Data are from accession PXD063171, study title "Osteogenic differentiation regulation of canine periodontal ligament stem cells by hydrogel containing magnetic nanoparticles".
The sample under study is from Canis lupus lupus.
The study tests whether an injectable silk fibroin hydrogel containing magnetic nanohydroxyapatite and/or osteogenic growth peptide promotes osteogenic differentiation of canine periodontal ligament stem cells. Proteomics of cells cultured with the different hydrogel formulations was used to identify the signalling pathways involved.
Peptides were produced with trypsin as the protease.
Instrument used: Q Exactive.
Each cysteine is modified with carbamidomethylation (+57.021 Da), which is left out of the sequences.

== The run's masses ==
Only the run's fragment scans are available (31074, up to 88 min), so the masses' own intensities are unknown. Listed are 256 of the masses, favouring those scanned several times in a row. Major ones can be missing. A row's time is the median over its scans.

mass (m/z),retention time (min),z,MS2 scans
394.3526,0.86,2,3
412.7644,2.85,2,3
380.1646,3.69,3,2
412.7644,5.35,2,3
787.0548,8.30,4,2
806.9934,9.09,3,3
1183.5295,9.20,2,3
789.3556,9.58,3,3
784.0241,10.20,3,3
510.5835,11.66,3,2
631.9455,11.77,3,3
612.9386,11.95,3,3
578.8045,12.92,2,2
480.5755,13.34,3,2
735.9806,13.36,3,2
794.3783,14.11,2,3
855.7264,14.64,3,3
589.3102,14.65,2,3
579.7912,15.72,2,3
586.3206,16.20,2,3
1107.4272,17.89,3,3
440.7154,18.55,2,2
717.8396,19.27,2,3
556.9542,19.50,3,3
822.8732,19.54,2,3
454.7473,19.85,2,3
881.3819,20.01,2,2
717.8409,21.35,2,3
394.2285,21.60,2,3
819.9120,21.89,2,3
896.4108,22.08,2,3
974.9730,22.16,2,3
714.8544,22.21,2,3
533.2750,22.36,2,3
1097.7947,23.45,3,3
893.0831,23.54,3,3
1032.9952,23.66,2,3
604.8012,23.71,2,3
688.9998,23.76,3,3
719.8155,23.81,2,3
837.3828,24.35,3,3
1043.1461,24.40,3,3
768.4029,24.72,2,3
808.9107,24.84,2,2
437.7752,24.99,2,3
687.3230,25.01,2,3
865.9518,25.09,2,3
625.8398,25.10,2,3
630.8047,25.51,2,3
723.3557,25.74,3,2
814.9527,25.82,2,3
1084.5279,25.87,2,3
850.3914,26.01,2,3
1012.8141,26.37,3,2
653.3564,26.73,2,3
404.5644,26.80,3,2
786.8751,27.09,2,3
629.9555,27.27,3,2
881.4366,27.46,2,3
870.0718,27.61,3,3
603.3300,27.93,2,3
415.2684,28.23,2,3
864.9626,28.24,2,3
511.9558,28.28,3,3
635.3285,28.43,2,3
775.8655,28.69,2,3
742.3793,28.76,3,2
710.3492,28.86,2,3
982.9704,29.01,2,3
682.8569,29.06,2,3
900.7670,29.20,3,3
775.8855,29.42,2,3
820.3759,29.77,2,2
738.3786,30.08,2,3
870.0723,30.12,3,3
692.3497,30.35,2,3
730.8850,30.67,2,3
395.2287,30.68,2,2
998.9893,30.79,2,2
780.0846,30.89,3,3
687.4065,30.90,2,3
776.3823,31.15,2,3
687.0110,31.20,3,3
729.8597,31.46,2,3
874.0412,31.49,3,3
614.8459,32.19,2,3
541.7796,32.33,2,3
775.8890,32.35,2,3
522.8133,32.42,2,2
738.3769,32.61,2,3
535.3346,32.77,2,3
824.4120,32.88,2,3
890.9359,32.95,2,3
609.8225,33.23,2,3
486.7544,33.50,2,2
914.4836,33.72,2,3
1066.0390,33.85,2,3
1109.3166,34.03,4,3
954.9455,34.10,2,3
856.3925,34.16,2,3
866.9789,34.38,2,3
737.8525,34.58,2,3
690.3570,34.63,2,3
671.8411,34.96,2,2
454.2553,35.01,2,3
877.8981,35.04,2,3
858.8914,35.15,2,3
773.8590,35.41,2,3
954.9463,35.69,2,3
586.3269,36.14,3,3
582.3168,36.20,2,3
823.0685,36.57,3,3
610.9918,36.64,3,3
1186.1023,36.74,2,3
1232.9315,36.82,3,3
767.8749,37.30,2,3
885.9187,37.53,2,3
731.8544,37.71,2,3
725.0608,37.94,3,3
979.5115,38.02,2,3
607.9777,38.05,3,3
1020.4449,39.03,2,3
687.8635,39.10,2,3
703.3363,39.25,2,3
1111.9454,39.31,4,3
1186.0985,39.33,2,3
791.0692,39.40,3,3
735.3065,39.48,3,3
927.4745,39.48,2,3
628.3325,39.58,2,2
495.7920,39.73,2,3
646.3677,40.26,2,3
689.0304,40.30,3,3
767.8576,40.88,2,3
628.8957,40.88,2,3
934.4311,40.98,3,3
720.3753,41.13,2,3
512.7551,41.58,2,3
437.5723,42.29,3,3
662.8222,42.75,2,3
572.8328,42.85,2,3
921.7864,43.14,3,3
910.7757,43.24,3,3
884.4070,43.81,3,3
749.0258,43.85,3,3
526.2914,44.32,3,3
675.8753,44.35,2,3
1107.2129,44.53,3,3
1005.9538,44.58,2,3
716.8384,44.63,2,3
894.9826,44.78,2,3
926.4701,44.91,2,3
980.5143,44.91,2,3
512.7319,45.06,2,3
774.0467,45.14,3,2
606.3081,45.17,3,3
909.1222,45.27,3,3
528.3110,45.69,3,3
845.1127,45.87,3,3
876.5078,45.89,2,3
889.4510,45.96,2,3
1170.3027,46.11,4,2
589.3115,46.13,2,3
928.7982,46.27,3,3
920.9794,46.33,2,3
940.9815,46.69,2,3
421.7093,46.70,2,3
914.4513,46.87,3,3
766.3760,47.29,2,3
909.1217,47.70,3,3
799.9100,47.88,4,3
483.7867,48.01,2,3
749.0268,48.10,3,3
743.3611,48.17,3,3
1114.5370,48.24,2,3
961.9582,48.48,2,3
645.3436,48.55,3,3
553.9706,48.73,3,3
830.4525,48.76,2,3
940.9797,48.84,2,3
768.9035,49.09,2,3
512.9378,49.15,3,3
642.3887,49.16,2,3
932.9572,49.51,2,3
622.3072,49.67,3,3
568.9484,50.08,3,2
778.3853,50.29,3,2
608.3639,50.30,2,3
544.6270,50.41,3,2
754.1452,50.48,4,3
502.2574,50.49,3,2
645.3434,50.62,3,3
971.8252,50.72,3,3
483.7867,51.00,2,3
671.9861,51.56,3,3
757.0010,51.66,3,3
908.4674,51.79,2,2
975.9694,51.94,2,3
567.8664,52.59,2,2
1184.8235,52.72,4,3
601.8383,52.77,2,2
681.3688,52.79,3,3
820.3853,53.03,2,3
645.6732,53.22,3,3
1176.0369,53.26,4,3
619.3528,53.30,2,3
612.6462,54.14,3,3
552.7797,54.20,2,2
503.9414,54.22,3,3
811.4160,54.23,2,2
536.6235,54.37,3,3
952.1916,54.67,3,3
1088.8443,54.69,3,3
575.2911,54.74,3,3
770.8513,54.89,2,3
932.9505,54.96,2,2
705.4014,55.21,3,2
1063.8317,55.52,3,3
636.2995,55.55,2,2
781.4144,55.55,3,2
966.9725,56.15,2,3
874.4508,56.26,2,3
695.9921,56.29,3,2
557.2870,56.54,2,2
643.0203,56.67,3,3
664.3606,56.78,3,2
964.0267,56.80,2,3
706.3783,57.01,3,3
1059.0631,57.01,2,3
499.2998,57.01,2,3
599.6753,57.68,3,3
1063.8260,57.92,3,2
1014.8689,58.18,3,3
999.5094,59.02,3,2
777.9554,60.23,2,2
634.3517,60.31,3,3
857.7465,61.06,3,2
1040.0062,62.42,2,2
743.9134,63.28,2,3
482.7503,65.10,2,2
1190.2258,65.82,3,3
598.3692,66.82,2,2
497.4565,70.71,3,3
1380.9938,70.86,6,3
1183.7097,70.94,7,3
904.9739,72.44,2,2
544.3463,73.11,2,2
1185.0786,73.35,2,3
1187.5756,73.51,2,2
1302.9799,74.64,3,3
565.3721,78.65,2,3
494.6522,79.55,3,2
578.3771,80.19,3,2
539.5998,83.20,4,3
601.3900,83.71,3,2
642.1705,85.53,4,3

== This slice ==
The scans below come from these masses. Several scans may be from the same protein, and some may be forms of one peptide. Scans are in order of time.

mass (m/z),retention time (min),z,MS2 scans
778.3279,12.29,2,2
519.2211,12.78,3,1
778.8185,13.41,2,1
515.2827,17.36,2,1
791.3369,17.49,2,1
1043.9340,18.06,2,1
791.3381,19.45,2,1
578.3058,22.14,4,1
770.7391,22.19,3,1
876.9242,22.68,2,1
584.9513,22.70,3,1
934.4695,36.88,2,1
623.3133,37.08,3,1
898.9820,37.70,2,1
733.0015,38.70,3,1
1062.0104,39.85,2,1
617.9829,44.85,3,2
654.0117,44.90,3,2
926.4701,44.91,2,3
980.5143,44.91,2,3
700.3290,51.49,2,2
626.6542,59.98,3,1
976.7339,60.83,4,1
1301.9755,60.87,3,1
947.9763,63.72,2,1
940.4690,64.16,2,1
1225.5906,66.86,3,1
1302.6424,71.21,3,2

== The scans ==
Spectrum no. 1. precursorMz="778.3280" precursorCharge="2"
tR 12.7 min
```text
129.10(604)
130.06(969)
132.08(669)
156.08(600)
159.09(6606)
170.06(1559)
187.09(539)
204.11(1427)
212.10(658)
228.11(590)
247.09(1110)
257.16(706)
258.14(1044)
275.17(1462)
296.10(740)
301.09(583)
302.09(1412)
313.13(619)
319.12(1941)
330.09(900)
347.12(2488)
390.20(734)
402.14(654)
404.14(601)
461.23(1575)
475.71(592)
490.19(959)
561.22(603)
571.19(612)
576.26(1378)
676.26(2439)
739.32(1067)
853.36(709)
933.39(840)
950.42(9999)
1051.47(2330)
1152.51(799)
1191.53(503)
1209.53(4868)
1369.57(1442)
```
Best match: WCGTTPNYDADQK
Match confidence: very high, 99%
Interpreted peaks: 950.42 is y8; 159.09 is imm(W); 1209.53 is y11; 347.12 is b2; 676.26 is internal PNYDAD; 1051.47 is y9; 319.12 is a2; 461.23 is y4; 275.17 is y2; 1369.57 is y12; 302.09 is internal DAD; 576.26 is y5; 739.32 is y6; 258.14 is y2-17; 490.19 is internal PNYD; 933.39 is y8-17; 1152.51 is y10; 390.20 is y3; 853.36 is y7; 257.16 is y2-18; 212.10 is internal PN; 129.10 is y1-18; 561.22 is internal PNYDA; 404.14 is b3; 475.71 is y8^2; 1191.53 is y11-18

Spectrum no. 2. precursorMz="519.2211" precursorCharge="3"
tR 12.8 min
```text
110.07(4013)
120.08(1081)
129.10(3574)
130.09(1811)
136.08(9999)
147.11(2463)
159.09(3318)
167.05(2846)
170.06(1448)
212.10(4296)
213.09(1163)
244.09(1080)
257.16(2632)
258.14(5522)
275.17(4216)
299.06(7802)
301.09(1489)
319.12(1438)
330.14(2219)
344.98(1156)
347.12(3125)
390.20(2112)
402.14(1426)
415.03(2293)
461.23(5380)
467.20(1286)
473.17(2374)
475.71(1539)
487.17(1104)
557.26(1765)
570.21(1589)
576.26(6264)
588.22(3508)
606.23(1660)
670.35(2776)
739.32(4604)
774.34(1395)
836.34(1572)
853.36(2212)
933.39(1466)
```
Same neutral mass as scan 1, at another charge and at about the same time. Recurring here: that scan's b2, y2, y3, y4, y5, y6, y7 and y8^2.
Best match: WCGTTPNYDADQK
Match confidence: very high, 99%
Interpreted peaks: 136.08 is imm(Y); 576.26 is y5; 258.14 is y2-17; 461.23 is y4; 739.32 is y6; 212.10 is internal PN; 275.17 is y2; 129.10 is y1-18; 588.22 is b5-18; 159.09 is imm(W); 347.12 is b2; 257.16 is y2-18; 147.11 is y1; 853.36 is y7; 390.20 is y3; 130.09 is y1-17; 606.23 is b5; 836.34 is y7-17; 475.71 is y8^2; 933.39 is y8-17; 319.12 is a2; 467.20 is y8-17^2; 487.17 is b4-18; 244.09 is internal DQ

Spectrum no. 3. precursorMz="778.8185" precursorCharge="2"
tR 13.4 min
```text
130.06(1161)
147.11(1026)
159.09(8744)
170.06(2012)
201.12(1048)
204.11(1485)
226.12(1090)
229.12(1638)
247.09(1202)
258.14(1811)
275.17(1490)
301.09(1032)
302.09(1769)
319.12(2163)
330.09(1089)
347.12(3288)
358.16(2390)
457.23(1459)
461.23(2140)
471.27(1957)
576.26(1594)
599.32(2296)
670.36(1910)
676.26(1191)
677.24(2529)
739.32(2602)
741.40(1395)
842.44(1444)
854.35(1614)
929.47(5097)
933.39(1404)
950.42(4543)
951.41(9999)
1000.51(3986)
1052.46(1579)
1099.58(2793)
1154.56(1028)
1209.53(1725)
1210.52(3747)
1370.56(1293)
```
Relative to scan 2, the neutral mass is about 0.98 Da heavier. The peaks in common include that scan's b2, y1, y2, y4, y5 and y6. Moved by the same mass: that scan's y7 to 854.35.
Best match: WCGTTPN(+0.98)YDADQK
Match confidence: very high, 98%
Interpreted peaks: 951.41 is y8; 159.09 is imm(W); 1210.52 is y11; 347.12 is b2; 739.32 is y6; 677.24 is internal PN(+0.98)YDAD; 319.12 is a2; 461.23 is y4; 258.14 is y2-17; 854.35 is y7; 576.26 is y5; 1052.46 is y9; 275.17 is y2; 933.39 is y8-18; 1370.56 is y12; 147.11 is y1

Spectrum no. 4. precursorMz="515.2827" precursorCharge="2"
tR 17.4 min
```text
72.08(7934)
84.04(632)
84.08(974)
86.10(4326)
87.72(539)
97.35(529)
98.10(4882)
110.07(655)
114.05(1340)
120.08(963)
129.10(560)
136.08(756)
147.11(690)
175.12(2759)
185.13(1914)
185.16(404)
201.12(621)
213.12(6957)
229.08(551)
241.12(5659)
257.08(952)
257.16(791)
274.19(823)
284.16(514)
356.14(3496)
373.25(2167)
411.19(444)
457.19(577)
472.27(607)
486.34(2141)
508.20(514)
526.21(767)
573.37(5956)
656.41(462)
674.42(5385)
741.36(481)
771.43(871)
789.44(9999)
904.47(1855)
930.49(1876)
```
Best match: (+26.02)-VDDTSIVVR
Match confidence: high, 85%
Other contenders: another sequence or form - very low, 15%
Interpreted peaks: 789.44 is y7; 72.08 is imm(V); 213.12 is a2; 573.37 is y5; 241.12 is b2; 674.42 is y6; 98.10 is a1; 86.10 is imm(L/I); 356.14 is b3; 175.12 is y1; 373.25 is y3; 486.34 is y4; 904.47 is y8; 771.43 is y7-18; 274.19 is y2; 257.16 is y2-17; 526.21 is b5-18; 201.12 is internal SI; 457.19 is b4; 656.41 is y6-18

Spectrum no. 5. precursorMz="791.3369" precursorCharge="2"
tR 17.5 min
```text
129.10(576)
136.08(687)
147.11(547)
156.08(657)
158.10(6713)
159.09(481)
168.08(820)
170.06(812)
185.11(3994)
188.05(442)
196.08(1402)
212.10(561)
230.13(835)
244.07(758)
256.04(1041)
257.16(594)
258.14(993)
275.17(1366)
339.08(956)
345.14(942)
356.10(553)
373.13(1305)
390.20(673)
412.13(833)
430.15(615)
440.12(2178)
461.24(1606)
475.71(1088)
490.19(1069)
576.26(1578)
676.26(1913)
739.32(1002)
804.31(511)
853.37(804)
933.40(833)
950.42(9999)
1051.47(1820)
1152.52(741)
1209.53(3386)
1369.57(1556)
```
Against scan 2, this peptide measures about 26.02 Da heavier. Shared peaks include that scan's y1, y2, y3, y4, y5, y6, y7 and y8^2. Shifted by that mass: that scan's b2 to 373.13.
Best match: (+26.02)-WCGTTPNYDADQK
Match confidence: moderate, 65%
Other contenders: another sequence or form - very low, 35%
Interpreted peaks: 950.42 is y8; 185.11 is a1; 1209.53 is y11; 676.26 is internal PNYDAD; 1051.47 is y9; 461.24 is y4; 576.26 is y5; 1369.57 is y12; 275.17 is y2; 373.13 is b2; 475.71 is y8^2; 490.19 is internal PNYD; 739.32 is y6; 258.14 is y2-17; 345.14 is a2; 933.40 is y8-17; 853.37 is y7; 1152.52 is y10; 136.08 is imm(Y); 390.20 is y3; 430.15 is b3; 257.16 is y2-18; 129.10 is y1-18; 212.10 is internal PN; 147.11 is y1; 159.09 is imm(W)

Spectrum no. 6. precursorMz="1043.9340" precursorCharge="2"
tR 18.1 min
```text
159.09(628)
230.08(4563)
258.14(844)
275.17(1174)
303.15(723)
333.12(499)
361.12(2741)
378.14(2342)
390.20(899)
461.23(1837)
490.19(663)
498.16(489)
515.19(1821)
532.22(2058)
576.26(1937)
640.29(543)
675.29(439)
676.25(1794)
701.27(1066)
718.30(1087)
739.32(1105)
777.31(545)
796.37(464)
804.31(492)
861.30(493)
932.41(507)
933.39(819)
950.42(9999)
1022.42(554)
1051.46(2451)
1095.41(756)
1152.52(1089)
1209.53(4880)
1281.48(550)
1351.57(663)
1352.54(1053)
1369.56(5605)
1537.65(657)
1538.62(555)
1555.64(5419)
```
Best match: no peptide assigned

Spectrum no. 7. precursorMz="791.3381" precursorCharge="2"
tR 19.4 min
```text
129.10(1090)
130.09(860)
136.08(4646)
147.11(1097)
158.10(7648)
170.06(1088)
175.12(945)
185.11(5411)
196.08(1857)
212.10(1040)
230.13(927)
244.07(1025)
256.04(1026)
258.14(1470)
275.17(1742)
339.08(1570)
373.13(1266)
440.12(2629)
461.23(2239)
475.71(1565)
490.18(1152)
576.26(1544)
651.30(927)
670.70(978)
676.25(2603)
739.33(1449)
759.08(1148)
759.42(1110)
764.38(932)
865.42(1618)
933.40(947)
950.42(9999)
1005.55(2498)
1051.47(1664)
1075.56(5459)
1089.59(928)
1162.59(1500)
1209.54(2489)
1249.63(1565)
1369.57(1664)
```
Compared with scan 2, the neutral mass is about 26.02 Da heavier. Shared peaks include that scan's y1, y2, y4, y5, y6 and y8^2. Moved by the same mass: scan 2's b2 to 373.13.
Best match: (+26.02)-WCGTTPNYDADQK
Match confidence: high, 85%
Other contenders: another sequence or form - very low, 15%
Interpreted peaks: 950.42 is y8; 185.11 is a1; 136.08 is imm(Y); 676.25 is internal PNYDAD; 1209.54 is y11; 461.23 is y4; 275.17 is y2; 1051.47 is y9; 1369.57 is y12; 475.71 is y8^2; 576.26 is y5; 258.14 is y2-17; 739.33 is y6; 373.13 is b2; 147.11 is y1; 129.10 is y1-18; 212.10 is internal PN; 933.40 is y8-17; 130.09 is y1-17

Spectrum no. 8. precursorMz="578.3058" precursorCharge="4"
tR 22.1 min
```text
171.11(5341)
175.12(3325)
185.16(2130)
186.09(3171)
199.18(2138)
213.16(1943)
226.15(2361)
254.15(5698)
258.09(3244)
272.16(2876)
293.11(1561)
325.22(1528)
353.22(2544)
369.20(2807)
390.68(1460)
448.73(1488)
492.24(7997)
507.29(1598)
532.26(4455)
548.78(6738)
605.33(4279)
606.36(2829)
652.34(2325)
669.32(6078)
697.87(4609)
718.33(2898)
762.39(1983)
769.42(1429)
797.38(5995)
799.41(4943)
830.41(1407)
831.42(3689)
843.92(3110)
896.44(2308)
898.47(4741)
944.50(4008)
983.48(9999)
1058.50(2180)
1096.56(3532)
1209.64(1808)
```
Best match: GLTPGVVYEGQLISVQHYGHR
Match confidence: very high, 99%
Interpreted peaks: 983.48 is y8; 492.24 is y8^2; 548.78 is y9^2; 669.32 is y5; 797.38 is y6; 254.15 is b3-18; 171.11 is b2; 697.87 is y12^2; 532.26 is y4; 605.33 is y10^2; 1096.56 is y9; 175.12 is y1; 186.09 is internal GQ; 843.92 is y14^2; 272.16 is b3; 606.36 is b7-18; 369.20 is y3; 353.22 is internal PGVV; 896.44 is y7; 762.39 is y13^2; 1209.64 is y10; 507.29 is b6-18; 293.11 is internal YE; 448.73 is y7^2; 390.68 is y6-17^2; 769.42 is b8-18

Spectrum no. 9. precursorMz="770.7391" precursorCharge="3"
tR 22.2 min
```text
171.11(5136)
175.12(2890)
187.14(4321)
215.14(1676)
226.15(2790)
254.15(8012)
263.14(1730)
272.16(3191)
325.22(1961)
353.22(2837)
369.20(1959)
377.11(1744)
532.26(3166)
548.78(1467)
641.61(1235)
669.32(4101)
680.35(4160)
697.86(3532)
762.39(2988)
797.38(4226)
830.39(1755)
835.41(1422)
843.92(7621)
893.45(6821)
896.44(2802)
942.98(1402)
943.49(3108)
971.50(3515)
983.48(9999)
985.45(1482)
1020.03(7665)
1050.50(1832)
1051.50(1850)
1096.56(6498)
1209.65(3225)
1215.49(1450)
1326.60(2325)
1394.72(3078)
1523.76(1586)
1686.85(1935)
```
Same neutral mass as scan 8, at another charge and at about the same time. Recurring here: that scan's y7, y8, y9, y9^2, y10, y12^2, y13^2 and y14^2.
Best match: GLTPGVVYEGQLISVQHYGHR
Match confidence: very high, 99%
Interpreted peaks: 983.48 is y8; 254.15 is b3-18; 1020.03 is y18^2; 843.92 is y14^2; 893.45 is y15^2; 1096.56 is y9; 171.11 is b2; 187.14 is internal LT-28; 797.38 is y6; 680.35 is y18^3; 669.32 is y5; 697.86 is y12^2; 971.50 is b18^2; 1209.65 is y10; 272.16 is b3; 532.26 is y4; 943.49 is y16^2+i; 1394.72 is y12; 762.39 is y13^2; 175.12 is y1; 353.22 is internal PGVV; 896.44 is y7; 369.20 is y3; 263.14 is internal VY; 215.14 is internal LT; 1523.76 is y13; 548.78 is y9^2; 835.41 is y14-17^2; 942.98 is y16^2

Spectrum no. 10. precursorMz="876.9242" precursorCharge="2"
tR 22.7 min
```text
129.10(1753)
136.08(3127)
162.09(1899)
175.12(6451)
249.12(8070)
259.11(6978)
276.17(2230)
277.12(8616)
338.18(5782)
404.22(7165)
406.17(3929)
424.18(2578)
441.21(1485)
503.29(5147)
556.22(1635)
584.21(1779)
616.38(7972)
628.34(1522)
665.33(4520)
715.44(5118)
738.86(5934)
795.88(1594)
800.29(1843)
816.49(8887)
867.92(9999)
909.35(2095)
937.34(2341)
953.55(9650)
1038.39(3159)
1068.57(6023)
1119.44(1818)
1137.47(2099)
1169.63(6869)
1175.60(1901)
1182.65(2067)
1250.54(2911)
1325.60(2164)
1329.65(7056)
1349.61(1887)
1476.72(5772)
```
Best match: (+26.02)-YSFCTDHTVLVQTR
Match confidence: high, 85%
Other contenders: another sequence or form - very low, 15%
Interpreted peaks: 867.92 is prec-18^2; 953.55 is y8; 816.49 is y7; 277.12 is b2; 249.12 is a2; 616.38 is y5; 404.22 is y3; 1329.65 is y11; 259.11 is b2-18; 1169.63 is y10; 175.12 is y1; 1068.57 is y9; 738.86 is y12^2; 338.18 is internal HTV; 1476.72 is y12; 503.29 is y4; 715.44 is y6; 665.33 is y11^2; 406.17 is b3-18; 1038.39 is b8; 136.08 is imm(Y); 1250.54 is b10; 424.18 is b3; 937.34 is b7; 276.17 is y2; 1137.47 is b9; 909.35 is a7; 162.09 is a1; 1349.61 is b11; 800.29 is b6; 584.21 is b4; 556.22 is a4

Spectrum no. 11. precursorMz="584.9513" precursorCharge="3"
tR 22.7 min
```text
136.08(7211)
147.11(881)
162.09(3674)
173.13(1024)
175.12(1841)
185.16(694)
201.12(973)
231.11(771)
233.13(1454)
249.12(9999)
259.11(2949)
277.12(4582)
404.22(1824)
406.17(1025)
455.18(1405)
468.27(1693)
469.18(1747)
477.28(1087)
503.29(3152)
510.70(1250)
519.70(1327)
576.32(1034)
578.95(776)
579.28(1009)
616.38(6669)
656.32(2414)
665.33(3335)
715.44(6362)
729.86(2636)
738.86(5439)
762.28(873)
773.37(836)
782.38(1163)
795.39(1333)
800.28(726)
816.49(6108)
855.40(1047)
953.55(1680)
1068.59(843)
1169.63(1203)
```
Same neutral mass as scan 10, at another charge and at about the same time. Recurring here: that scan's y5, y6, y7, y8, y9, y10, y11^2 and y12^2.
Best match: (+26.02)-YSFCTDHTVLVQTR
Match confidence: moderate, 65%
Other contenders: another sequence or form - very low, 35%
Interpreted peaks: 249.12 is a2; 136.08 is imm(Y); 616.38 is y5; 715.44 is y6; 816.49 is y7; 738.86 is y12^2; 277.12 is b2; 162.09 is a1; 665.33 is y11^2; 503.29 is y4; 259.11 is b2-18; 729.86 is y12-18^2; 656.32 is y11-18^2; 175.12 is y1; 404.22 is y3; 469.18 is b7^2; 468.27 is y8-18^2; 953.55 is y8; 519.70 is b8^2; 510.70 is b8-18^2; 1169.63 is y10; 782.38 is y13^2; 477.28 is y8^2; 406.17 is b3-18; 173.13 is internal TV-28; 579.28 is prec-18^3+i; 201.12 is internal TV; 1068.59 is y9; 578.95 is prec-18^3; 800.28 is b6

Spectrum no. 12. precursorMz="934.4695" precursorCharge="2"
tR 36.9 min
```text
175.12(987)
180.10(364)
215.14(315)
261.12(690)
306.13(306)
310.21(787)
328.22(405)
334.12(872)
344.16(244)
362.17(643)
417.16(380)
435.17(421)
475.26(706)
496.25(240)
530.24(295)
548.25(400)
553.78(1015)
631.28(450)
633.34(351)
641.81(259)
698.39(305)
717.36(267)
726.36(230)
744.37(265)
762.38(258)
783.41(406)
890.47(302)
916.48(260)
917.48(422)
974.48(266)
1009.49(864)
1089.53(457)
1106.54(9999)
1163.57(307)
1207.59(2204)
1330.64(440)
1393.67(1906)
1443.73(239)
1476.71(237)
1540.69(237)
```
Best match: ITIM(+15.99)WTPPESTVTGYR
Match confidence: very high, 99%
Interpreted peaks: 1106.54 is y10; 1207.59 is y11; 1393.67 is y12; 553.78 is y10^2; 175.12 is y1; 334.12 is internal M(+15.99)W; 1009.49 is y9; 310.21 is b3-18; 475.26 is b4; 261.12 is internal IM(+15.99); 362.17 is internal TIM(+15.99); 435.17 is internal M(+15.99)WT; 783.41 is y7; 328.22 is b3; 548.25 is internal TIM(+15.99)W; 417.16 is internal M(+15.99)WT-18; 215.14 is b2; 306.13 is internal M(+15.99)W-28; 698.39 is b6-64; 744.37 is b6-18; 762.38 is b6; 344.16 is internal TIM(+15.99)-18; 496.25 is y4; 1476.71 is y13-64

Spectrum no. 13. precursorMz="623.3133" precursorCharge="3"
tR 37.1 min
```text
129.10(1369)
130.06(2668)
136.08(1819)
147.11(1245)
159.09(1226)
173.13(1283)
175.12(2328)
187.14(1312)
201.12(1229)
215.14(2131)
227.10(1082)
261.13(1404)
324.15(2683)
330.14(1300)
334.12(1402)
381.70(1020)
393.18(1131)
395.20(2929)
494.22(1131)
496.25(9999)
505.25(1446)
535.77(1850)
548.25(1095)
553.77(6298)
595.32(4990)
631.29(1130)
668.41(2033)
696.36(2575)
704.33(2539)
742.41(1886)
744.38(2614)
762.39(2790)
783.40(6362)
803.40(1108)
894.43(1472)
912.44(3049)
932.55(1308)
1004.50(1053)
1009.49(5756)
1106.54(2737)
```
Same neutral mass as scan 12, at another charge and at about the same time. Shared peaks include scan 12's b2, b6, y1, y4, y7, y9, y10 and y10^2.
Best match: ITIM(+15.99)WTPPESTVTGYR
Match confidence: very high, 98%
Interpreted peaks: 496.25 is y4; 783.40 is y7; 553.77 is y10^2; 1009.49 is y9; 595.32 is y5; 912.44 is y8; 395.20 is y3; 762.39 is b6; 1106.54 is y10; 324.15 is internal PPE; 744.38 is b6-18; 696.36 is y6; 175.12 is y1; 215.14 is b2; 136.08 is imm(Y); 894.43 is y8-18; 505.25 is y9^2; 261.13 is internal IM(+15.99); 334.12 is internal M(+15.99)W; 187.14 is a2; 173.13 is internal TV-28; 201.12 is internal TV; 159.09 is imm(W); 548.25 is internal TIM(+15.99)W; 227.10 is internal PE

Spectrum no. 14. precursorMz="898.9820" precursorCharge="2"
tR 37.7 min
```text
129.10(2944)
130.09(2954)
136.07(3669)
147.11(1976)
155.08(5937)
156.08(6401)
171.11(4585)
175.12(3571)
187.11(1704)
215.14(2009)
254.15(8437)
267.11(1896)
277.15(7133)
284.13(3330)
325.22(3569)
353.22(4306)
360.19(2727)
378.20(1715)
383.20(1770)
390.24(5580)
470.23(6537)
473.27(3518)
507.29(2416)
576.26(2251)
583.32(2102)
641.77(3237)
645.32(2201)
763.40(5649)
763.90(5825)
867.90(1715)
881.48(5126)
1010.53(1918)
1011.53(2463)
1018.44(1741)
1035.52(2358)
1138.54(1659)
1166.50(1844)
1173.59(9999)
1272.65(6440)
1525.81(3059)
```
Compared with scan 8, this peptide measures about 513.24 Da lighter. The peaks in common include scan 8's b2. Shifted by that mass: scan 8's y5 to 156.08 (y1 here), y6 to 284.13 (y2 here), y7 to 383.20 (y3 here), y8 to 470.23 (y4 here), y9 to 583.32 (y5 here).
Best match: GLTPGVVYEGQLISVQH
Match confidence: very high, 99%
Interpreted peaks: 1173.59 is y10; 254.15 is b3-18; 470.23 is y4; 1272.65 is y11; 156.08 is y1; 155.08 is internal PG; 763.90 is y14^2+i; 763.40 is y14^2; 881.48 is y8; 171.11 is b2; 353.22 is internal PGVV; 136.07 is imm(Y); 284.13 is y2; 1525.81 is y14; 507.29 is b6-18; 645.32 is internal PGVVYE; 583.32 is y5; 215.14 is internal LT; 1010.53 is y9; 267.11 is y2-17; 383.20 is y3; 187.11 is internal SV

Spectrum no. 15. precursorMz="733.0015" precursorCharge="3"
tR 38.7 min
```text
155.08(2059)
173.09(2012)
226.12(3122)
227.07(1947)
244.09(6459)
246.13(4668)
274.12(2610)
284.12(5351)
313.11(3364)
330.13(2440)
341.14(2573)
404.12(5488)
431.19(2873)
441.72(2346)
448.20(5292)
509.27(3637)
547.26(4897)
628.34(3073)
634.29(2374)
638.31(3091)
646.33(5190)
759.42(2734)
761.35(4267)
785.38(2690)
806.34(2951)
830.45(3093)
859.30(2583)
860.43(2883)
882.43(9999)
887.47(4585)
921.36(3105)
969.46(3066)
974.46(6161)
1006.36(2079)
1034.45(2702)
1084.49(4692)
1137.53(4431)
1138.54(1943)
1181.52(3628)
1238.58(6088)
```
Best match: DQCIVDDITYNVNDTFHK
Match confidence: high, 90%
Interpreted peaks: 244.09 is b2; 974.46 is y8; 1238.58 is y10; 404.12 is b3; 1137.53 is y9; 761.35 is y6; 860.43 is y7; 330.13 is internal VDD; 227.07 is b2-17

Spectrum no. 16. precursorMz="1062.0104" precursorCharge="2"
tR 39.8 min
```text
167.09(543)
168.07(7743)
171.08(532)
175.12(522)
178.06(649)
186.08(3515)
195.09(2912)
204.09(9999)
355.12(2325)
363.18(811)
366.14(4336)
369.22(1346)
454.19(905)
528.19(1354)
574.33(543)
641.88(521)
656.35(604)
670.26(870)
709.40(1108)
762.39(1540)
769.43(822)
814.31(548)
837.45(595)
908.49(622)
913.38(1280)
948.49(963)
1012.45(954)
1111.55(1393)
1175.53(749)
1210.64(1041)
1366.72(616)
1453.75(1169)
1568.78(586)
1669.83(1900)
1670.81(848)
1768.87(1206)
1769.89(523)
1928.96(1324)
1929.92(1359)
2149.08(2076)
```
Best match: GHCVTDSGVVYSVGMQWLK
Match confidence: very high, 99%
Interpreted peaks: 195.09 is b2; 355.12 is b3; 1669.83 is y15; 762.39 is y6; 1111.55 is y9; 913.38 is b9; 1453.75 is y13; 1210.64 is y10; 948.49 is y8; 1012.45 is b10; 454.19 is b4; 670.26 is b6; 1366.72 is y12; 1568.78 is y14; 814.31 is b8; 167.09 is a2; 574.33 is y4

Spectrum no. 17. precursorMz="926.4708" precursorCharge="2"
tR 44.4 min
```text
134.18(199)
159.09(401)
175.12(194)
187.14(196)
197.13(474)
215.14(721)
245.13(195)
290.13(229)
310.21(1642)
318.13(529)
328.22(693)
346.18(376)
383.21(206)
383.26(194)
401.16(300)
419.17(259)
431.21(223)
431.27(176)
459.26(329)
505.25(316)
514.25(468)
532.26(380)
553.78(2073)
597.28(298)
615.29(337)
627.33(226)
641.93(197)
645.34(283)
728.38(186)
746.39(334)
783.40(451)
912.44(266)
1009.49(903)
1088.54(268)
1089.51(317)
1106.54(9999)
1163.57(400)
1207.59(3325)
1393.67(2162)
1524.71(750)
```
Compared with scan 13, this peptide measures about 15.99 Da lighter. Recurring here: scan 13's b2, y1, y7, y8, y9, y9^2, y10 and y10^2. Shifted by that mass: scan 13's b6 to 746.39.
Best match: ITIMWTPPESTVTGYR
Match confidence: very high, 99%
Interpreted peaks: 1106.54 is y10; 1207.59 is y11; 1393.67 is y12; 553.78 is y10^2; 310.21 is b3-18; 1009.49 is y9; 1524.71 is y13; 215.14 is b2; 328.22 is b3; 318.13 is internal MW; 197.13 is b2-18; 514.25 is internal PESTV; 783.40 is y7; 159.09 is imm(W); 532.26 is internal TIMW; 346.18 is internal TIM; 746.39 is b6; 459.26 is b4; 1089.51 is y10-17; 505.25 is y9^2; 401.16 is internal MWT-18; 645.34 is b5; 1088.54 is y10-18; 912.44 is y8; 419.17 is internal MWT; 290.13 is internal MW-28; 627.33 is b5-18; 431.21 is internal IMW; 187.14 is a2; 245.13 is internal IM; 175.12 is y1; 728.38 is b6-18; 431.27 is a4

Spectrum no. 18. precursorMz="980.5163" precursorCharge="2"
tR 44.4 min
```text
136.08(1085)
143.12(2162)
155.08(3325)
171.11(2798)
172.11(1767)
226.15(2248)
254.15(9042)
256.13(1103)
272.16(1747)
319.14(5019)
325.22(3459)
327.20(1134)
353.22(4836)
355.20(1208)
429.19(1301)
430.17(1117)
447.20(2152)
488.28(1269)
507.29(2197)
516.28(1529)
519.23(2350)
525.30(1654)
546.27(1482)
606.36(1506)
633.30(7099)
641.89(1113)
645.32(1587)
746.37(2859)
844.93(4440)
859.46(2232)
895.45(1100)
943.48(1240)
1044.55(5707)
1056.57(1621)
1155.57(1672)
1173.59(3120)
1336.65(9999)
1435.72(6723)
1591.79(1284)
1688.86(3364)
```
Against scan 14, this peptide measures about 163.07 Da heavier. The peaks in common include that scan's b2. Moved by the same mass: scan 14's y1 to 319.14 (y2 here), y2 to 447.20 (y3 here), y3 to 546.27 (y4 here), y4 to 633.30 (y5 here), y5 to 746.37 (y6 here).
Best match: GLTPGVVYEGQLISVQHY
Match confidence: very high, 99%
Interpreted peaks: 1336.65 is y11; 254.15 is b3-18; 633.30 is y5; 1435.72 is y12; 1044.55 is y9; 319.14 is y2; 353.22 is internal PGVV; 844.93 is y15^2; 1688.86 is y15; 155.08 is internal PG; 1173.59 is y10; 746.37 is y6; 171.11 is b2; 859.46 is y7; 507.29 is b6-18; 143.12 is a2; 447.20 is y3; 272.16 is b3; 1155.57 is y10-18; 525.30 is b6; 645.32 is internal PGVVYE; 516.28 is internal PGVVY; 606.36 is b7-18; 546.27 is y4; 429.19 is y3-18; 943.48 is y17-17^2; 355.20 is internal TPGV; 430.17 is y3-17; 256.13 is internal TPG; 895.45 is y16^2; 136.08 is imm(Y)

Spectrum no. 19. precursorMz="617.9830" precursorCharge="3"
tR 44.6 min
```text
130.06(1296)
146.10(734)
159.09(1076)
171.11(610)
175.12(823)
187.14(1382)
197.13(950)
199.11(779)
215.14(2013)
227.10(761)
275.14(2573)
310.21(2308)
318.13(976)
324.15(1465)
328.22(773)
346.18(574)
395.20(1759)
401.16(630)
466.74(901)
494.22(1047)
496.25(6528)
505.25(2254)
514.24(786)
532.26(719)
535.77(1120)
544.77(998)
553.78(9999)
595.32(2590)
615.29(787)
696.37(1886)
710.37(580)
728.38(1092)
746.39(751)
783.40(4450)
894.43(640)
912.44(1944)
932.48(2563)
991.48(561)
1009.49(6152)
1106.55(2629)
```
The same neutral mass as scan 17, at another charge and at about the same time. The peaks in common include scan 17's b6, y1, y7, y8, y9, y9^2, y10 and y10^2.
Best match: ITIMWTPPESTVTGYR
Match confidence: very high, 99%
Interpreted peaks: 553.78 is y10^2; 496.25 is y4; 1009.49 is y9; 783.40 is y7; 1106.55 is y10; 595.32 is y5; 310.21 is b3-18; 505.25 is y9^2; 215.14 is b2; 912.44 is y8; 696.37 is y6; 395.20 is y3; 324.15 is internal PPE; 187.14 is a2; 728.38 is b6-18; 159.09 is imm(W); 544.77 is y10-18^2; 318.13 is internal MW; 197.13 is b2-18; 175.12 is y1; 615.29 is internal PESTVT; 199.11 is internal TP; 328.22 is b3; 227.10 is internal PE; 746.39 is b6; 532.26 is internal TIMW; 894.43 is y8-18; 171.11 is internal TP-28; 346.18 is internal TIM; 991.48 is y9-18

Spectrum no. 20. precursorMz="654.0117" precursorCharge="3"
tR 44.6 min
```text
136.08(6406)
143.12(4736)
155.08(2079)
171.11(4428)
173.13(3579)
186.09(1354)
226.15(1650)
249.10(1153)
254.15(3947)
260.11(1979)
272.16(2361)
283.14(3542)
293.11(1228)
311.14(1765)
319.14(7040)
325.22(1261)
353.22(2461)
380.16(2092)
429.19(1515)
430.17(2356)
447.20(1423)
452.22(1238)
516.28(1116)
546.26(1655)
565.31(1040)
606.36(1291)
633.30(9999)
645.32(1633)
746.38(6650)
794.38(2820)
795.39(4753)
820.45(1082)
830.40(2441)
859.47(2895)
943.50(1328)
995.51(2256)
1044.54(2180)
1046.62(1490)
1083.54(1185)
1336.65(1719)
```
The same neutral mass as scan 18, at another charge and at about the same time. Shared peaks include that scan's y2, y3, y4, y5, y6, y7, y9 and y11.
Best match: GLTPGVVYEGQLISVQHY
Match confidence: very high, 99%
Interpreted peaks: 633.30 is y5; 319.14 is y2; 746.38 is y6; 136.08 is imm(Y); 143.12 is a2; 171.11 is b2; 254.15 is b3-18; 859.47 is y7; 353.22 is internal PGVV; 272.16 is b3; 430.17 is y3-17; 1044.54 is y9; 155.08 is internal PG; 1336.65 is y11; 546.26 is y4; 645.32 is internal PGVVYE; 429.19 is y3-18; 447.20 is y3; 186.09 is internal GQ; 606.36 is b7-18; 452.22 is internal SVQH; 293.11 is internal YE; 1083.54 is b11-18; 516.28 is internal PGVVY

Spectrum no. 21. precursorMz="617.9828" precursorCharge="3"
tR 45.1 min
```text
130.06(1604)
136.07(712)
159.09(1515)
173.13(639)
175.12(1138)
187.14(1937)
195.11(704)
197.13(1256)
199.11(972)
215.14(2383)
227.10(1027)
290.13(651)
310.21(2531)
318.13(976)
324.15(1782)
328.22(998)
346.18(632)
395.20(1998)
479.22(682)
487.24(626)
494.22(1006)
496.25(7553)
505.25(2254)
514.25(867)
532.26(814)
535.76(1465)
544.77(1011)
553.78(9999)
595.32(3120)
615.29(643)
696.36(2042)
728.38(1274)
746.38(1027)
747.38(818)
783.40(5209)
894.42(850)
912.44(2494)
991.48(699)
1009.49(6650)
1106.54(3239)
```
Same neutral mass as scan 17, at another charge. Shared peaks include scan 17's b6, y1, y7, y8, y9, y9^2, y10 and y10^2.
Best match: ITIMWTPPESTVTGYR
Match confidence: very high, 99%
Interpreted peaks: 553.78 is y10^2; 496.25 is y4; 1009.49 is y9; 783.40 is y7; 1106.54 is y10; 595.32 is y5; 310.21 is b3-18; 912.44 is y8; 215.14 is b2; 505.25 is y9^2; 696.36 is y6; 395.20 is y3; 187.14 is a2; 324.15 is internal PPE; 159.09 is imm(W); 728.38 is b6-18; 197.13 is b2-18; 175.12 is y1; 227.10 is internal PE; 746.38 is b6; 544.77 is y10-18^2; 328.22 is b3; 318.13 is internal MW; 199.11 is internal TP; 514.25 is internal PESTV; 894.42 is y8-18; 532.26 is internal TIMW; 136.07 is imm(Y); 195.11 is internal PP; 991.48 is y9-18; 479.22 is y4-17; 290.13 is internal MW-28; 615.29 is internal PESTVT; 346.18 is internal TIM

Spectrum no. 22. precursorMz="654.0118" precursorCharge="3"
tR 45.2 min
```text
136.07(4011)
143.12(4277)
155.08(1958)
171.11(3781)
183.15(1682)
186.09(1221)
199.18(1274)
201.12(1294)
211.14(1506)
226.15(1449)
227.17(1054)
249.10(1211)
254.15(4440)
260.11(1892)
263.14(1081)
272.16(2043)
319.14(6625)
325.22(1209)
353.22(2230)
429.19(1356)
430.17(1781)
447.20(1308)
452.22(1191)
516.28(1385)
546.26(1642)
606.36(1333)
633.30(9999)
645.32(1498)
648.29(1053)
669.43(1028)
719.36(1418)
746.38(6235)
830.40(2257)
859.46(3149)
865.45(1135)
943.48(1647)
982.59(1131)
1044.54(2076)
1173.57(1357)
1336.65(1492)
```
Same precursor as scan 20. Recurring here: that scan's y2, y3, y4, y5, y6, y7, y9 and y11.
Best match: GLTPGVVYEGQLISVQHY
Match confidence: very high, 99%
Interpreted peaks: 633.30 is y5; 319.14 is y2; 746.38 is y6; 254.15 is b3-18; 143.12 is a2; 136.07 is imm(Y); 171.11 is b2; 859.46 is y7; 353.22 is internal PGVV; 1044.54 is y9; 272.16 is b3; 155.08 is internal PG; 430.17 is y3-17; 943.48 is y17-17^2; 546.26 is y4; 645.32 is internal PGVVYE; 1336.65 is y11; 516.28 is internal PGVVY; 1173.57 is y10; 429.19 is y3-18; 606.36 is b7-18; 447.20 is y3; 201.12 is internal IS; 199.18 is internal LI-28; 186.09 is internal GQ; 452.22 is internal SVQH; 263.14 is internal VY; 227.17 is internal LI

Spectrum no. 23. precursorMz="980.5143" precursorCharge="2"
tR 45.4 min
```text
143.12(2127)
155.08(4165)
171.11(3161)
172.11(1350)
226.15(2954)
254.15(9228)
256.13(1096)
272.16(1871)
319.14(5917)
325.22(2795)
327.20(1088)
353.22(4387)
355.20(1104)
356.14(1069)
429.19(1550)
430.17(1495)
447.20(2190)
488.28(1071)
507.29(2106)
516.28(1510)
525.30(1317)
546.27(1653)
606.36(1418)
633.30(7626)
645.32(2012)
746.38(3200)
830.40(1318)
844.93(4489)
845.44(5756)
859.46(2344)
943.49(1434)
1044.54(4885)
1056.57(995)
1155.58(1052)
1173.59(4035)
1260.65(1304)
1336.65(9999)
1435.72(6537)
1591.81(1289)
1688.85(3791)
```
The same neutral mass as scan 22, in a different charge state and at about the same time. Recurring here: that scan's y3, y4, y5, y6, y7, y9, y10 and y11.
Best match: GLTPGVVYEGQLISVQHY
Match confidence: very high, 99%
Interpreted peaks: 1336.65 is y11; 254.15 is b3-18; 633.30 is y5; 1435.72 is y12; 319.14 is y2; 845.44 is y15^2+i; 1044.54 is y9; 844.93 is y15^2; 353.22 is internal PGVV; 155.08 is internal PG; 1173.59 is y10; 1688.85 is y15; 746.38 is y6; 171.11 is b2; 859.46 is y7; 447.20 is y3; 143.12 is a2; 507.29 is b6-18; 645.32 is internal PGVVYE; 272.16 is b3; 546.27 is y4; 429.19 is y3-18; 516.28 is internal PGVVY; 430.17 is y3-17; 943.49 is y17-17^2; 606.36 is b7-18; 525.30 is b6; 1591.81 is y14; 355.20 is internal TPGV; 256.13 is internal TPG; 1155.58 is y10-18

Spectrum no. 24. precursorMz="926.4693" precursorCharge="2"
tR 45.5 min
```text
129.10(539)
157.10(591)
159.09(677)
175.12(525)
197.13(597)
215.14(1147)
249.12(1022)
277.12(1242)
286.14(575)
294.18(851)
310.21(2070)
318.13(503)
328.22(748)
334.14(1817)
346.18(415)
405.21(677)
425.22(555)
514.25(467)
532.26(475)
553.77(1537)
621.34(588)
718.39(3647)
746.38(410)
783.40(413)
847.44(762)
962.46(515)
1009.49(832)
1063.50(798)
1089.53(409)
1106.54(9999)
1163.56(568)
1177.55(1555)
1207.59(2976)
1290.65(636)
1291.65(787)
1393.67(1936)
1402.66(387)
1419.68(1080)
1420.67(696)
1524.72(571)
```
Same neutral mass as scan 21, at another charge and at about the same time. Shared peaks include scan 21's b2, b3, b6, y1, y7, y9, y10 and y10^2.
Best match: ITIMWTPPESTVTGYR
Match confidence: very high, 99%
Interpreted peaks: 1106.54 is y10; 1207.59 is y11; 310.21 is b3-18; 1393.67 is y12; 553.77 is y10^2; 215.14 is b2; 1009.49 is y9; 328.22 is b3; 159.09 is imm(W); 197.13 is b2-18; 1524.72 is y13; 175.12 is y1; 318.13 is internal MW; 532.26 is internal TIMW; 514.25 is internal PESTV; 346.18 is internal TIM; 783.40 is y7; 746.38 is b6; 1089.53 is y10-17
Probable second peptide in the scan: FEGVELNTDEPPMVFK (2+), giving 277.12 is b2; 294.18 is y2; 334.14 is b3; 621.34 is y5; 718.39 is y6; 847.44 is y7; 962.46 is y8; 1063.50 is y9; 1177.55 is y10; 1419.68 is y12

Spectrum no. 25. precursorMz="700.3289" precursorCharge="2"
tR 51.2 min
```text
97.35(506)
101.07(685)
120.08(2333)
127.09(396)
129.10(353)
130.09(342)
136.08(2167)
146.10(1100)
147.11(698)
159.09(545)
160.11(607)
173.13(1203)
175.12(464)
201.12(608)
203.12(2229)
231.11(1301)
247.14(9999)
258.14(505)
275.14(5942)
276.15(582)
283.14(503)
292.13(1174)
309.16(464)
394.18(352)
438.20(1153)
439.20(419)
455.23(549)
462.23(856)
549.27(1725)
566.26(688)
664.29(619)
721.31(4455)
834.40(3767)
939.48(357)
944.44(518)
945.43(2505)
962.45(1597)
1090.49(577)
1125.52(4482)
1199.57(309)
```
Best match: (+26.02)-TFYQIGDSWEK
Match confidence: moderate, 75%
Other contenders: another sequence or form - very low, 25%
Interpreted peaks: 247.14 is a2; 275.14 is b2; 1125.52 is y9; 721.31 is y6; 834.40 is y7; 945.43 is y8-17; 120.08 is imm(F); 136.08 is imm(Y); 549.27 is y4; 962.45 is y8; 292.13 is internal YQ; 438.20 is b3; 462.23 is y3; 147.11 is y1; 566.26 is b4; 101.07 is imm(Q); 664.29 is y5; 276.15 is y2; 159.09 is imm(W); 944.44 is y8-18; 258.14 is y2-18; 439.20 is internal FYQ; 129.10 is y1-18; 130.09 is y1-17

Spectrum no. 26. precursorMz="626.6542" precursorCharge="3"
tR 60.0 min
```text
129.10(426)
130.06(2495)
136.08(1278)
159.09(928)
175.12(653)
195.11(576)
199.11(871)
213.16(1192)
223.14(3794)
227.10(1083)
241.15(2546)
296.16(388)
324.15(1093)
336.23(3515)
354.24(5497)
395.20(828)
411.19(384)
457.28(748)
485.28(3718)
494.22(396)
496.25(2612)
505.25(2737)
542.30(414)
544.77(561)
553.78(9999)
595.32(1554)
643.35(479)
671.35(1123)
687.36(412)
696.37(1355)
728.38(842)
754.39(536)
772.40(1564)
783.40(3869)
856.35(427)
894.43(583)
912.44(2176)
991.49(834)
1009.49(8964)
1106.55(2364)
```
Relative to scan 19, the neutral mass is about 26.01 Da heavier. Recurring here: scan 19's y5, y6, y7, y8, y9, y9^2, y10 and y10^2. Moved by the same mass: scan 19's b2 to 241.15, b3 to 354.24, b6 to 772.40.
Best match: (+26.02)-ITIMWTPPESTVTGYR
Match confidence: high, 90%
Interpreted peaks: 553.78 is y10^2; 1009.49 is y9; 354.24 is b3; 783.40 is y7; 223.14 is b2-18; 485.28 is b4; 336.23 is b3-18; 505.25 is y9^2; 496.25 is y4; 241.15 is b2; 1106.55 is y10; 912.44 is y8; 772.40 is b6; 595.32 is y5; 696.37 is y6; 136.08 is imm(Y); 213.16 is a2; 671.35 is b5; 324.15 is internal PPE; 227.10 is internal PE; 159.09 is imm(W); 199.11 is internal TP; 991.49 is y9-18; 395.20 is y3; 457.28 is a4; 175.12 is y1; 894.43 is y8-18; 195.11 is internal PP; 544.77 is y10-18^2; 754.39 is b6-18; 296.16 is internal TPP; 411.19 is internal PPES

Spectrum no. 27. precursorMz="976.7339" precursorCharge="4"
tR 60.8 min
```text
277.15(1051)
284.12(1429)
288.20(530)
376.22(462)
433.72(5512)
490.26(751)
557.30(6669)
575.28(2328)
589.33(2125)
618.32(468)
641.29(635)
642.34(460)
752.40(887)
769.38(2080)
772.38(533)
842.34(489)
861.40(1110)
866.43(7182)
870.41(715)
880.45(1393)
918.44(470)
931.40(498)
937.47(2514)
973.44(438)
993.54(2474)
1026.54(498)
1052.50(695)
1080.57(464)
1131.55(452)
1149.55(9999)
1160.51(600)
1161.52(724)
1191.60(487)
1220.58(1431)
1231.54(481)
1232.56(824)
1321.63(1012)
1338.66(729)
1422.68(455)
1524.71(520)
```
Best match: YIVNVYQISEEGEQSLILSTSQTTAPDAPPDPAVDR
Match confidence: very high, 99%
Interpreted peaks: 1149.55 is y11; 866.43 is y8; 557.30 is y5; 433.72 is y8^2; 937.47 is y9; 993.54 is b8; 575.28 is y11^2; 589.33 is b5; 769.38 is y7; 1220.58 is y12; 284.12 is internal APD; 880.45 is b7; 861.40 is y17-17^2; 277.15 is b2; 1321.63 is y13; 752.40 is b6; 490.26 is b4; 1338.66 is b11; 1052.50 is y10; 1524.71 is b13; 1191.60 is b10-18; 1080.57 is b9; 376.22 is b3; 1422.68 is y14; 1131.55 is y11-18

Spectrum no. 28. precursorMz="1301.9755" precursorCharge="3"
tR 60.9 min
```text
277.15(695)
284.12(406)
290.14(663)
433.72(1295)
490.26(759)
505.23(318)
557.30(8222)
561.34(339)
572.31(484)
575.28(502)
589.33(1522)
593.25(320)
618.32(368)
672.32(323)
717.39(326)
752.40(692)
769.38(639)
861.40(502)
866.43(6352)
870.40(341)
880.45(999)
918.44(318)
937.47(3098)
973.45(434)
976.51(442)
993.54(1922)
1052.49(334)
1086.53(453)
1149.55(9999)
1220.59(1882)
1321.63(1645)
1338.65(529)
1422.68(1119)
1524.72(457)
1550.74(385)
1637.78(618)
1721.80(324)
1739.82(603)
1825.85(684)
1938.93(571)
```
The same neutral mass as scan 27, in a different charge state and at about the same time. Recurring here: that scan's y8^2, y9, y10, y11, y11^2, y12, y13 and y14.
Best match: YIVNVYQISEEGEQSLILSTSQTTAPDAPPDPAVDR
Match confidence: very high, 99%
Interpreted peaks: 1149.55 is y11; 557.30 is y5; 866.43 is y8; 937.47 is y9; 993.54 is b8; 1220.59 is y12; 1321.63 is y13; 589.33 is b5; 433.72 is y8^2; 1422.68 is y14; 880.45 is b7; 490.26 is b4; 277.15 is b2; 752.40 is b6; 1825.85 is y18; 290.14 is y2; 769.38 is y7; 1637.78 is y16; 1739.82 is b15; 1938.93 is y19; 1338.65 is b11; 575.28 is y11^2; 861.40 is y17-17^2; 572.31 is b5-17; 1524.72 is b13; 976.51 is b8-17; 284.12 is internal APD; 1550.74 is y15; 561.34 is a5; 1052.49 is y10; 1721.80 is b15-18; 672.32 is y6; 593.25 is internal PDAPPD

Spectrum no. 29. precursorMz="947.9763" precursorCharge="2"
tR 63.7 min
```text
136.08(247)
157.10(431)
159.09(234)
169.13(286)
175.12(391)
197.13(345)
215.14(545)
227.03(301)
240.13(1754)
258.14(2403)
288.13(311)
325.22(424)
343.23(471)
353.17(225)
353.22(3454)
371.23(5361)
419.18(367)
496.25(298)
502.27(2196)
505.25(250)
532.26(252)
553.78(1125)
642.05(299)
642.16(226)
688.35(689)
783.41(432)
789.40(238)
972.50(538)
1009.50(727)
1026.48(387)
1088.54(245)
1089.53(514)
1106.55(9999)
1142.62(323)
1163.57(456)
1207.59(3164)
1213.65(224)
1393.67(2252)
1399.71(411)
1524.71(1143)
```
Against scan 19, this peptide measures about 43.01 Da heavier. The peaks in common include scan 19's y1, y4, y9, y9^2, y10 and y10^2. Moved by the same mass: scan 19's b2 to 258.14, b3 to 371.23, b6 to 789.40.
Best match: (+43.01)-ITIMWTPPESTVTGYR
Match confidence: high, 90%
Interpreted peaks: 1106.55 is y10; 371.23 is b3; 353.22 is b3-18; 1207.59 is y11; 258.14 is b2; 1393.67 is y12; 502.27 is b4; 240.13 is b2-18; 1524.71 is y13; 553.78 is y10^2; 1009.50 is y9; 688.35 is b5; 215.14 is internal TI; 343.23 is a3; 157.10 is b1; 175.12 is y1; 419.18 is internal MWT; 197.13 is internal TI-18; 288.13 is internal WT; 496.25 is y4; 532.26 is internal TIMW; 505.25 is y9^2; 136.08 is imm(Y); 1088.54 is y10-18; 789.40 is b6; 159.09 is imm(W)

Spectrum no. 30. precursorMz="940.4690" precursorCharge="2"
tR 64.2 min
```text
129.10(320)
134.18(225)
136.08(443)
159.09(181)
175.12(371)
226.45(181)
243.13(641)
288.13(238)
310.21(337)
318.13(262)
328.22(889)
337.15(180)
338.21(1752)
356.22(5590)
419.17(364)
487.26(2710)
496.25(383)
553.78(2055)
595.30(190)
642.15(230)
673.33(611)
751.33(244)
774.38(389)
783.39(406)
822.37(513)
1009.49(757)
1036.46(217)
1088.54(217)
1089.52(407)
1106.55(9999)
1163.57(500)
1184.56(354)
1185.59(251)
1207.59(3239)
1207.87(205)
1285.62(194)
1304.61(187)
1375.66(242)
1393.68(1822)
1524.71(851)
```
Against scan 19, the neutral mass is about 28.00 Da heavier. Shared peaks include scan 19's y1, y4, y7, y9, y10 and y10^2. Shifted by that mass: that scan's b2 to 243.13, b3 to 356.22, b6 to 774.38.
Best match: (+27.99)-ITIMWTPPESTVTGYR
Match confidence: high, 90%
Interpreted peaks: 1106.55 is y10; 356.22 is b3; 1207.59 is y11; 487.26 is b4; 553.78 is y10^2; 1393.68 is y12; 338.21 is b3-18; 328.22 is a3; 1524.71 is y13; 1009.49 is y9; 243.13 is b2; 673.33 is b5; 136.08 is imm(Y); 1089.52 is y10-17; 783.39 is y7; 774.38 is b6; 496.25 is y4; 175.12 is y1; 419.17 is internal MWT; 1184.56 is b10; 318.13 is internal MW; 1375.66 is y12-18; 288.13 is internal WT; 1088.54 is y10-18; 1285.62 is b11; 159.09 is imm(W)

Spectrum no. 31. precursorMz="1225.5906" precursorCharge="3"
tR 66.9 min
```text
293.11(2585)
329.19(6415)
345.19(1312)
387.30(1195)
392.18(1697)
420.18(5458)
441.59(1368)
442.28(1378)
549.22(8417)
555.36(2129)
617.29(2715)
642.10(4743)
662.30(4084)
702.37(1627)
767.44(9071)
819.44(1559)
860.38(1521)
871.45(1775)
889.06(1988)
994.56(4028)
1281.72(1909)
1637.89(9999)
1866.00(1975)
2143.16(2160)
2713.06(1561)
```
Best match: (+27.99)-VEYELSEEGDEPQYLDLPSTATSVNIPDLLPGR
Match confidence: low, 40%
Other contenders: another sequence or form - low, 60%
Interpreted peaks: 1637.89 is y16; 767.44 is y7; 549.22 is b4; 329.19 is y3; 420.18 is b3; 662.30 is b5; 994.56 is y9; 617.29 is internal PQYLD; 293.11 is internal EY; 555.36 is y5; 1866.00 is y18; 1281.72 is y12; 392.18 is a3; 819.44 is y16^2; 860.38 is b7-18; 442.28 is y4

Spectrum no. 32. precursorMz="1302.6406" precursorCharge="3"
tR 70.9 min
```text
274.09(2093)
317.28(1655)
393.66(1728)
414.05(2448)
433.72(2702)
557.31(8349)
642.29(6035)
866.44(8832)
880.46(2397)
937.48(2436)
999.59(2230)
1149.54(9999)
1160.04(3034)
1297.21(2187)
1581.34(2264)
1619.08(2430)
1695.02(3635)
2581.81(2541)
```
Best match: YIVNVYQISEEGEQSLILSTSQTTAPDAPPDPAVDR at M+2
Match confidence: very low, 20%
Other contenders: YIVNVYQISEEGEQSLILSTSQ(+0.98)TTAPDAPPDPAVDR at M+1 - very low, 20%; YIVNVYQISEEGEQ(+0.98)SLILSTSQTTAPDAPPDPAVDR at M+1 - very low, 15%; another sequence or form - low, 45%
Interpreted peaks, assuming the first: 866.44 is y8; 557.31 is y5; 433.72 is y8^2; 937.48 is y9; 880.46 is b7

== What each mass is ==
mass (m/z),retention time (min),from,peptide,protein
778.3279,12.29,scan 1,WCGTTPNYDADQK,FN1
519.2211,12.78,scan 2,WCGTTPNYDADQK,FN1
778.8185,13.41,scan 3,WCGTTPN(+0.98)YDADQK,FN1
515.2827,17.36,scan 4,(+26.02)-VDDTSIVVR,FN1
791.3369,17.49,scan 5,(+26.02)-WCGTTPNYDADQK (uncertain),"FN1, if the peptide is right"
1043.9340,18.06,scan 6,no label,-
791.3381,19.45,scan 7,(+26.02)-WCGTTPNYDADQK,FN1
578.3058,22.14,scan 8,GLTPGVVYEGQLISVQHYGHR,FN1
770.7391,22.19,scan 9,GLTPGVVYEGQLISVQHYGHR,FN1
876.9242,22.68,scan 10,(+26.02)-YSFCTDHTVLVQTR,FN1
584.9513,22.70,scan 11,(+26.02)-YSFCTDHTVLVQTR (uncertain),"FN1, if the peptide is right"
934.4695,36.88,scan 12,ITIM(+15.99)WTPPESTVTGYR,FN1
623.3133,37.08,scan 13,ITIM(+15.99)WTPPESTVTGYR,FN1
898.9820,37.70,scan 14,GLTPGVVYEGQLISVQH,FN1
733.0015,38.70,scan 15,DQCIVDDITYNVNDTFHK,FN1
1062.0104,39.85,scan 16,GHCVTDSGVVYSVGMQWLK,FN1
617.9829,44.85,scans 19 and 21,ITIMWTPPESTVTGYR,FN1
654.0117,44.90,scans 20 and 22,GLTPGVVYEGQLISVQHY,FN1
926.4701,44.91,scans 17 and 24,ITIMWTPPESTVTGYR,FN1
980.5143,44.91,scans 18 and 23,GLTPGVVYEGQLISVQHY,FN1
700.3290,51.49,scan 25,(+26.02)-TFYQIGDSWEK (uncertain),"FN1, if the peptide is right"
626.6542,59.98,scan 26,(+26.02)-ITIMWTPPESTVTGYR,FN1
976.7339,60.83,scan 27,YIVNVYQISEEGEQSLILSTSQTTAPDAPPDPAVDR,FN1
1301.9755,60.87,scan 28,YIVNVYQISEEGEQSLILSTSQTTAPDAPPDPAVDR,FN1
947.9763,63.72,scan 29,(+43.01)-ITIMWTPPESTVTGYR,FN1
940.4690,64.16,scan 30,(+27.99)-ITIMWTPPESTVTGYR,FN1
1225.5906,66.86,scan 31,(+27.99)-VEYELSEEGDEPQYLDLPSTATSVNIPDLLPGR (only a guess),"FN1, if the peptide is right"
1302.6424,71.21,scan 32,YIVNVYQISEEGEQSLILSTSQTTAPDAPPDPAVDR at M+2 (only a guess),"FN1, if the peptide is right"

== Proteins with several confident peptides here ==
- Scans 1, 2, 3, 4, 7, 8, 9, 10, 12, 13, 14, 15, 16, 17, 18, 19, 20, 21, 22, 23, 24, 26, 27, 28, 29 and 30: 10 peptides of Fibronectin (FN1, Q28275). These scans cover residues 283-301, 375-388, 422-434, 480-497, 634-654, 750-794 and 887-902 of its 2208 residues. Scans 5, 11, 25, 31 and 32 may belong here too.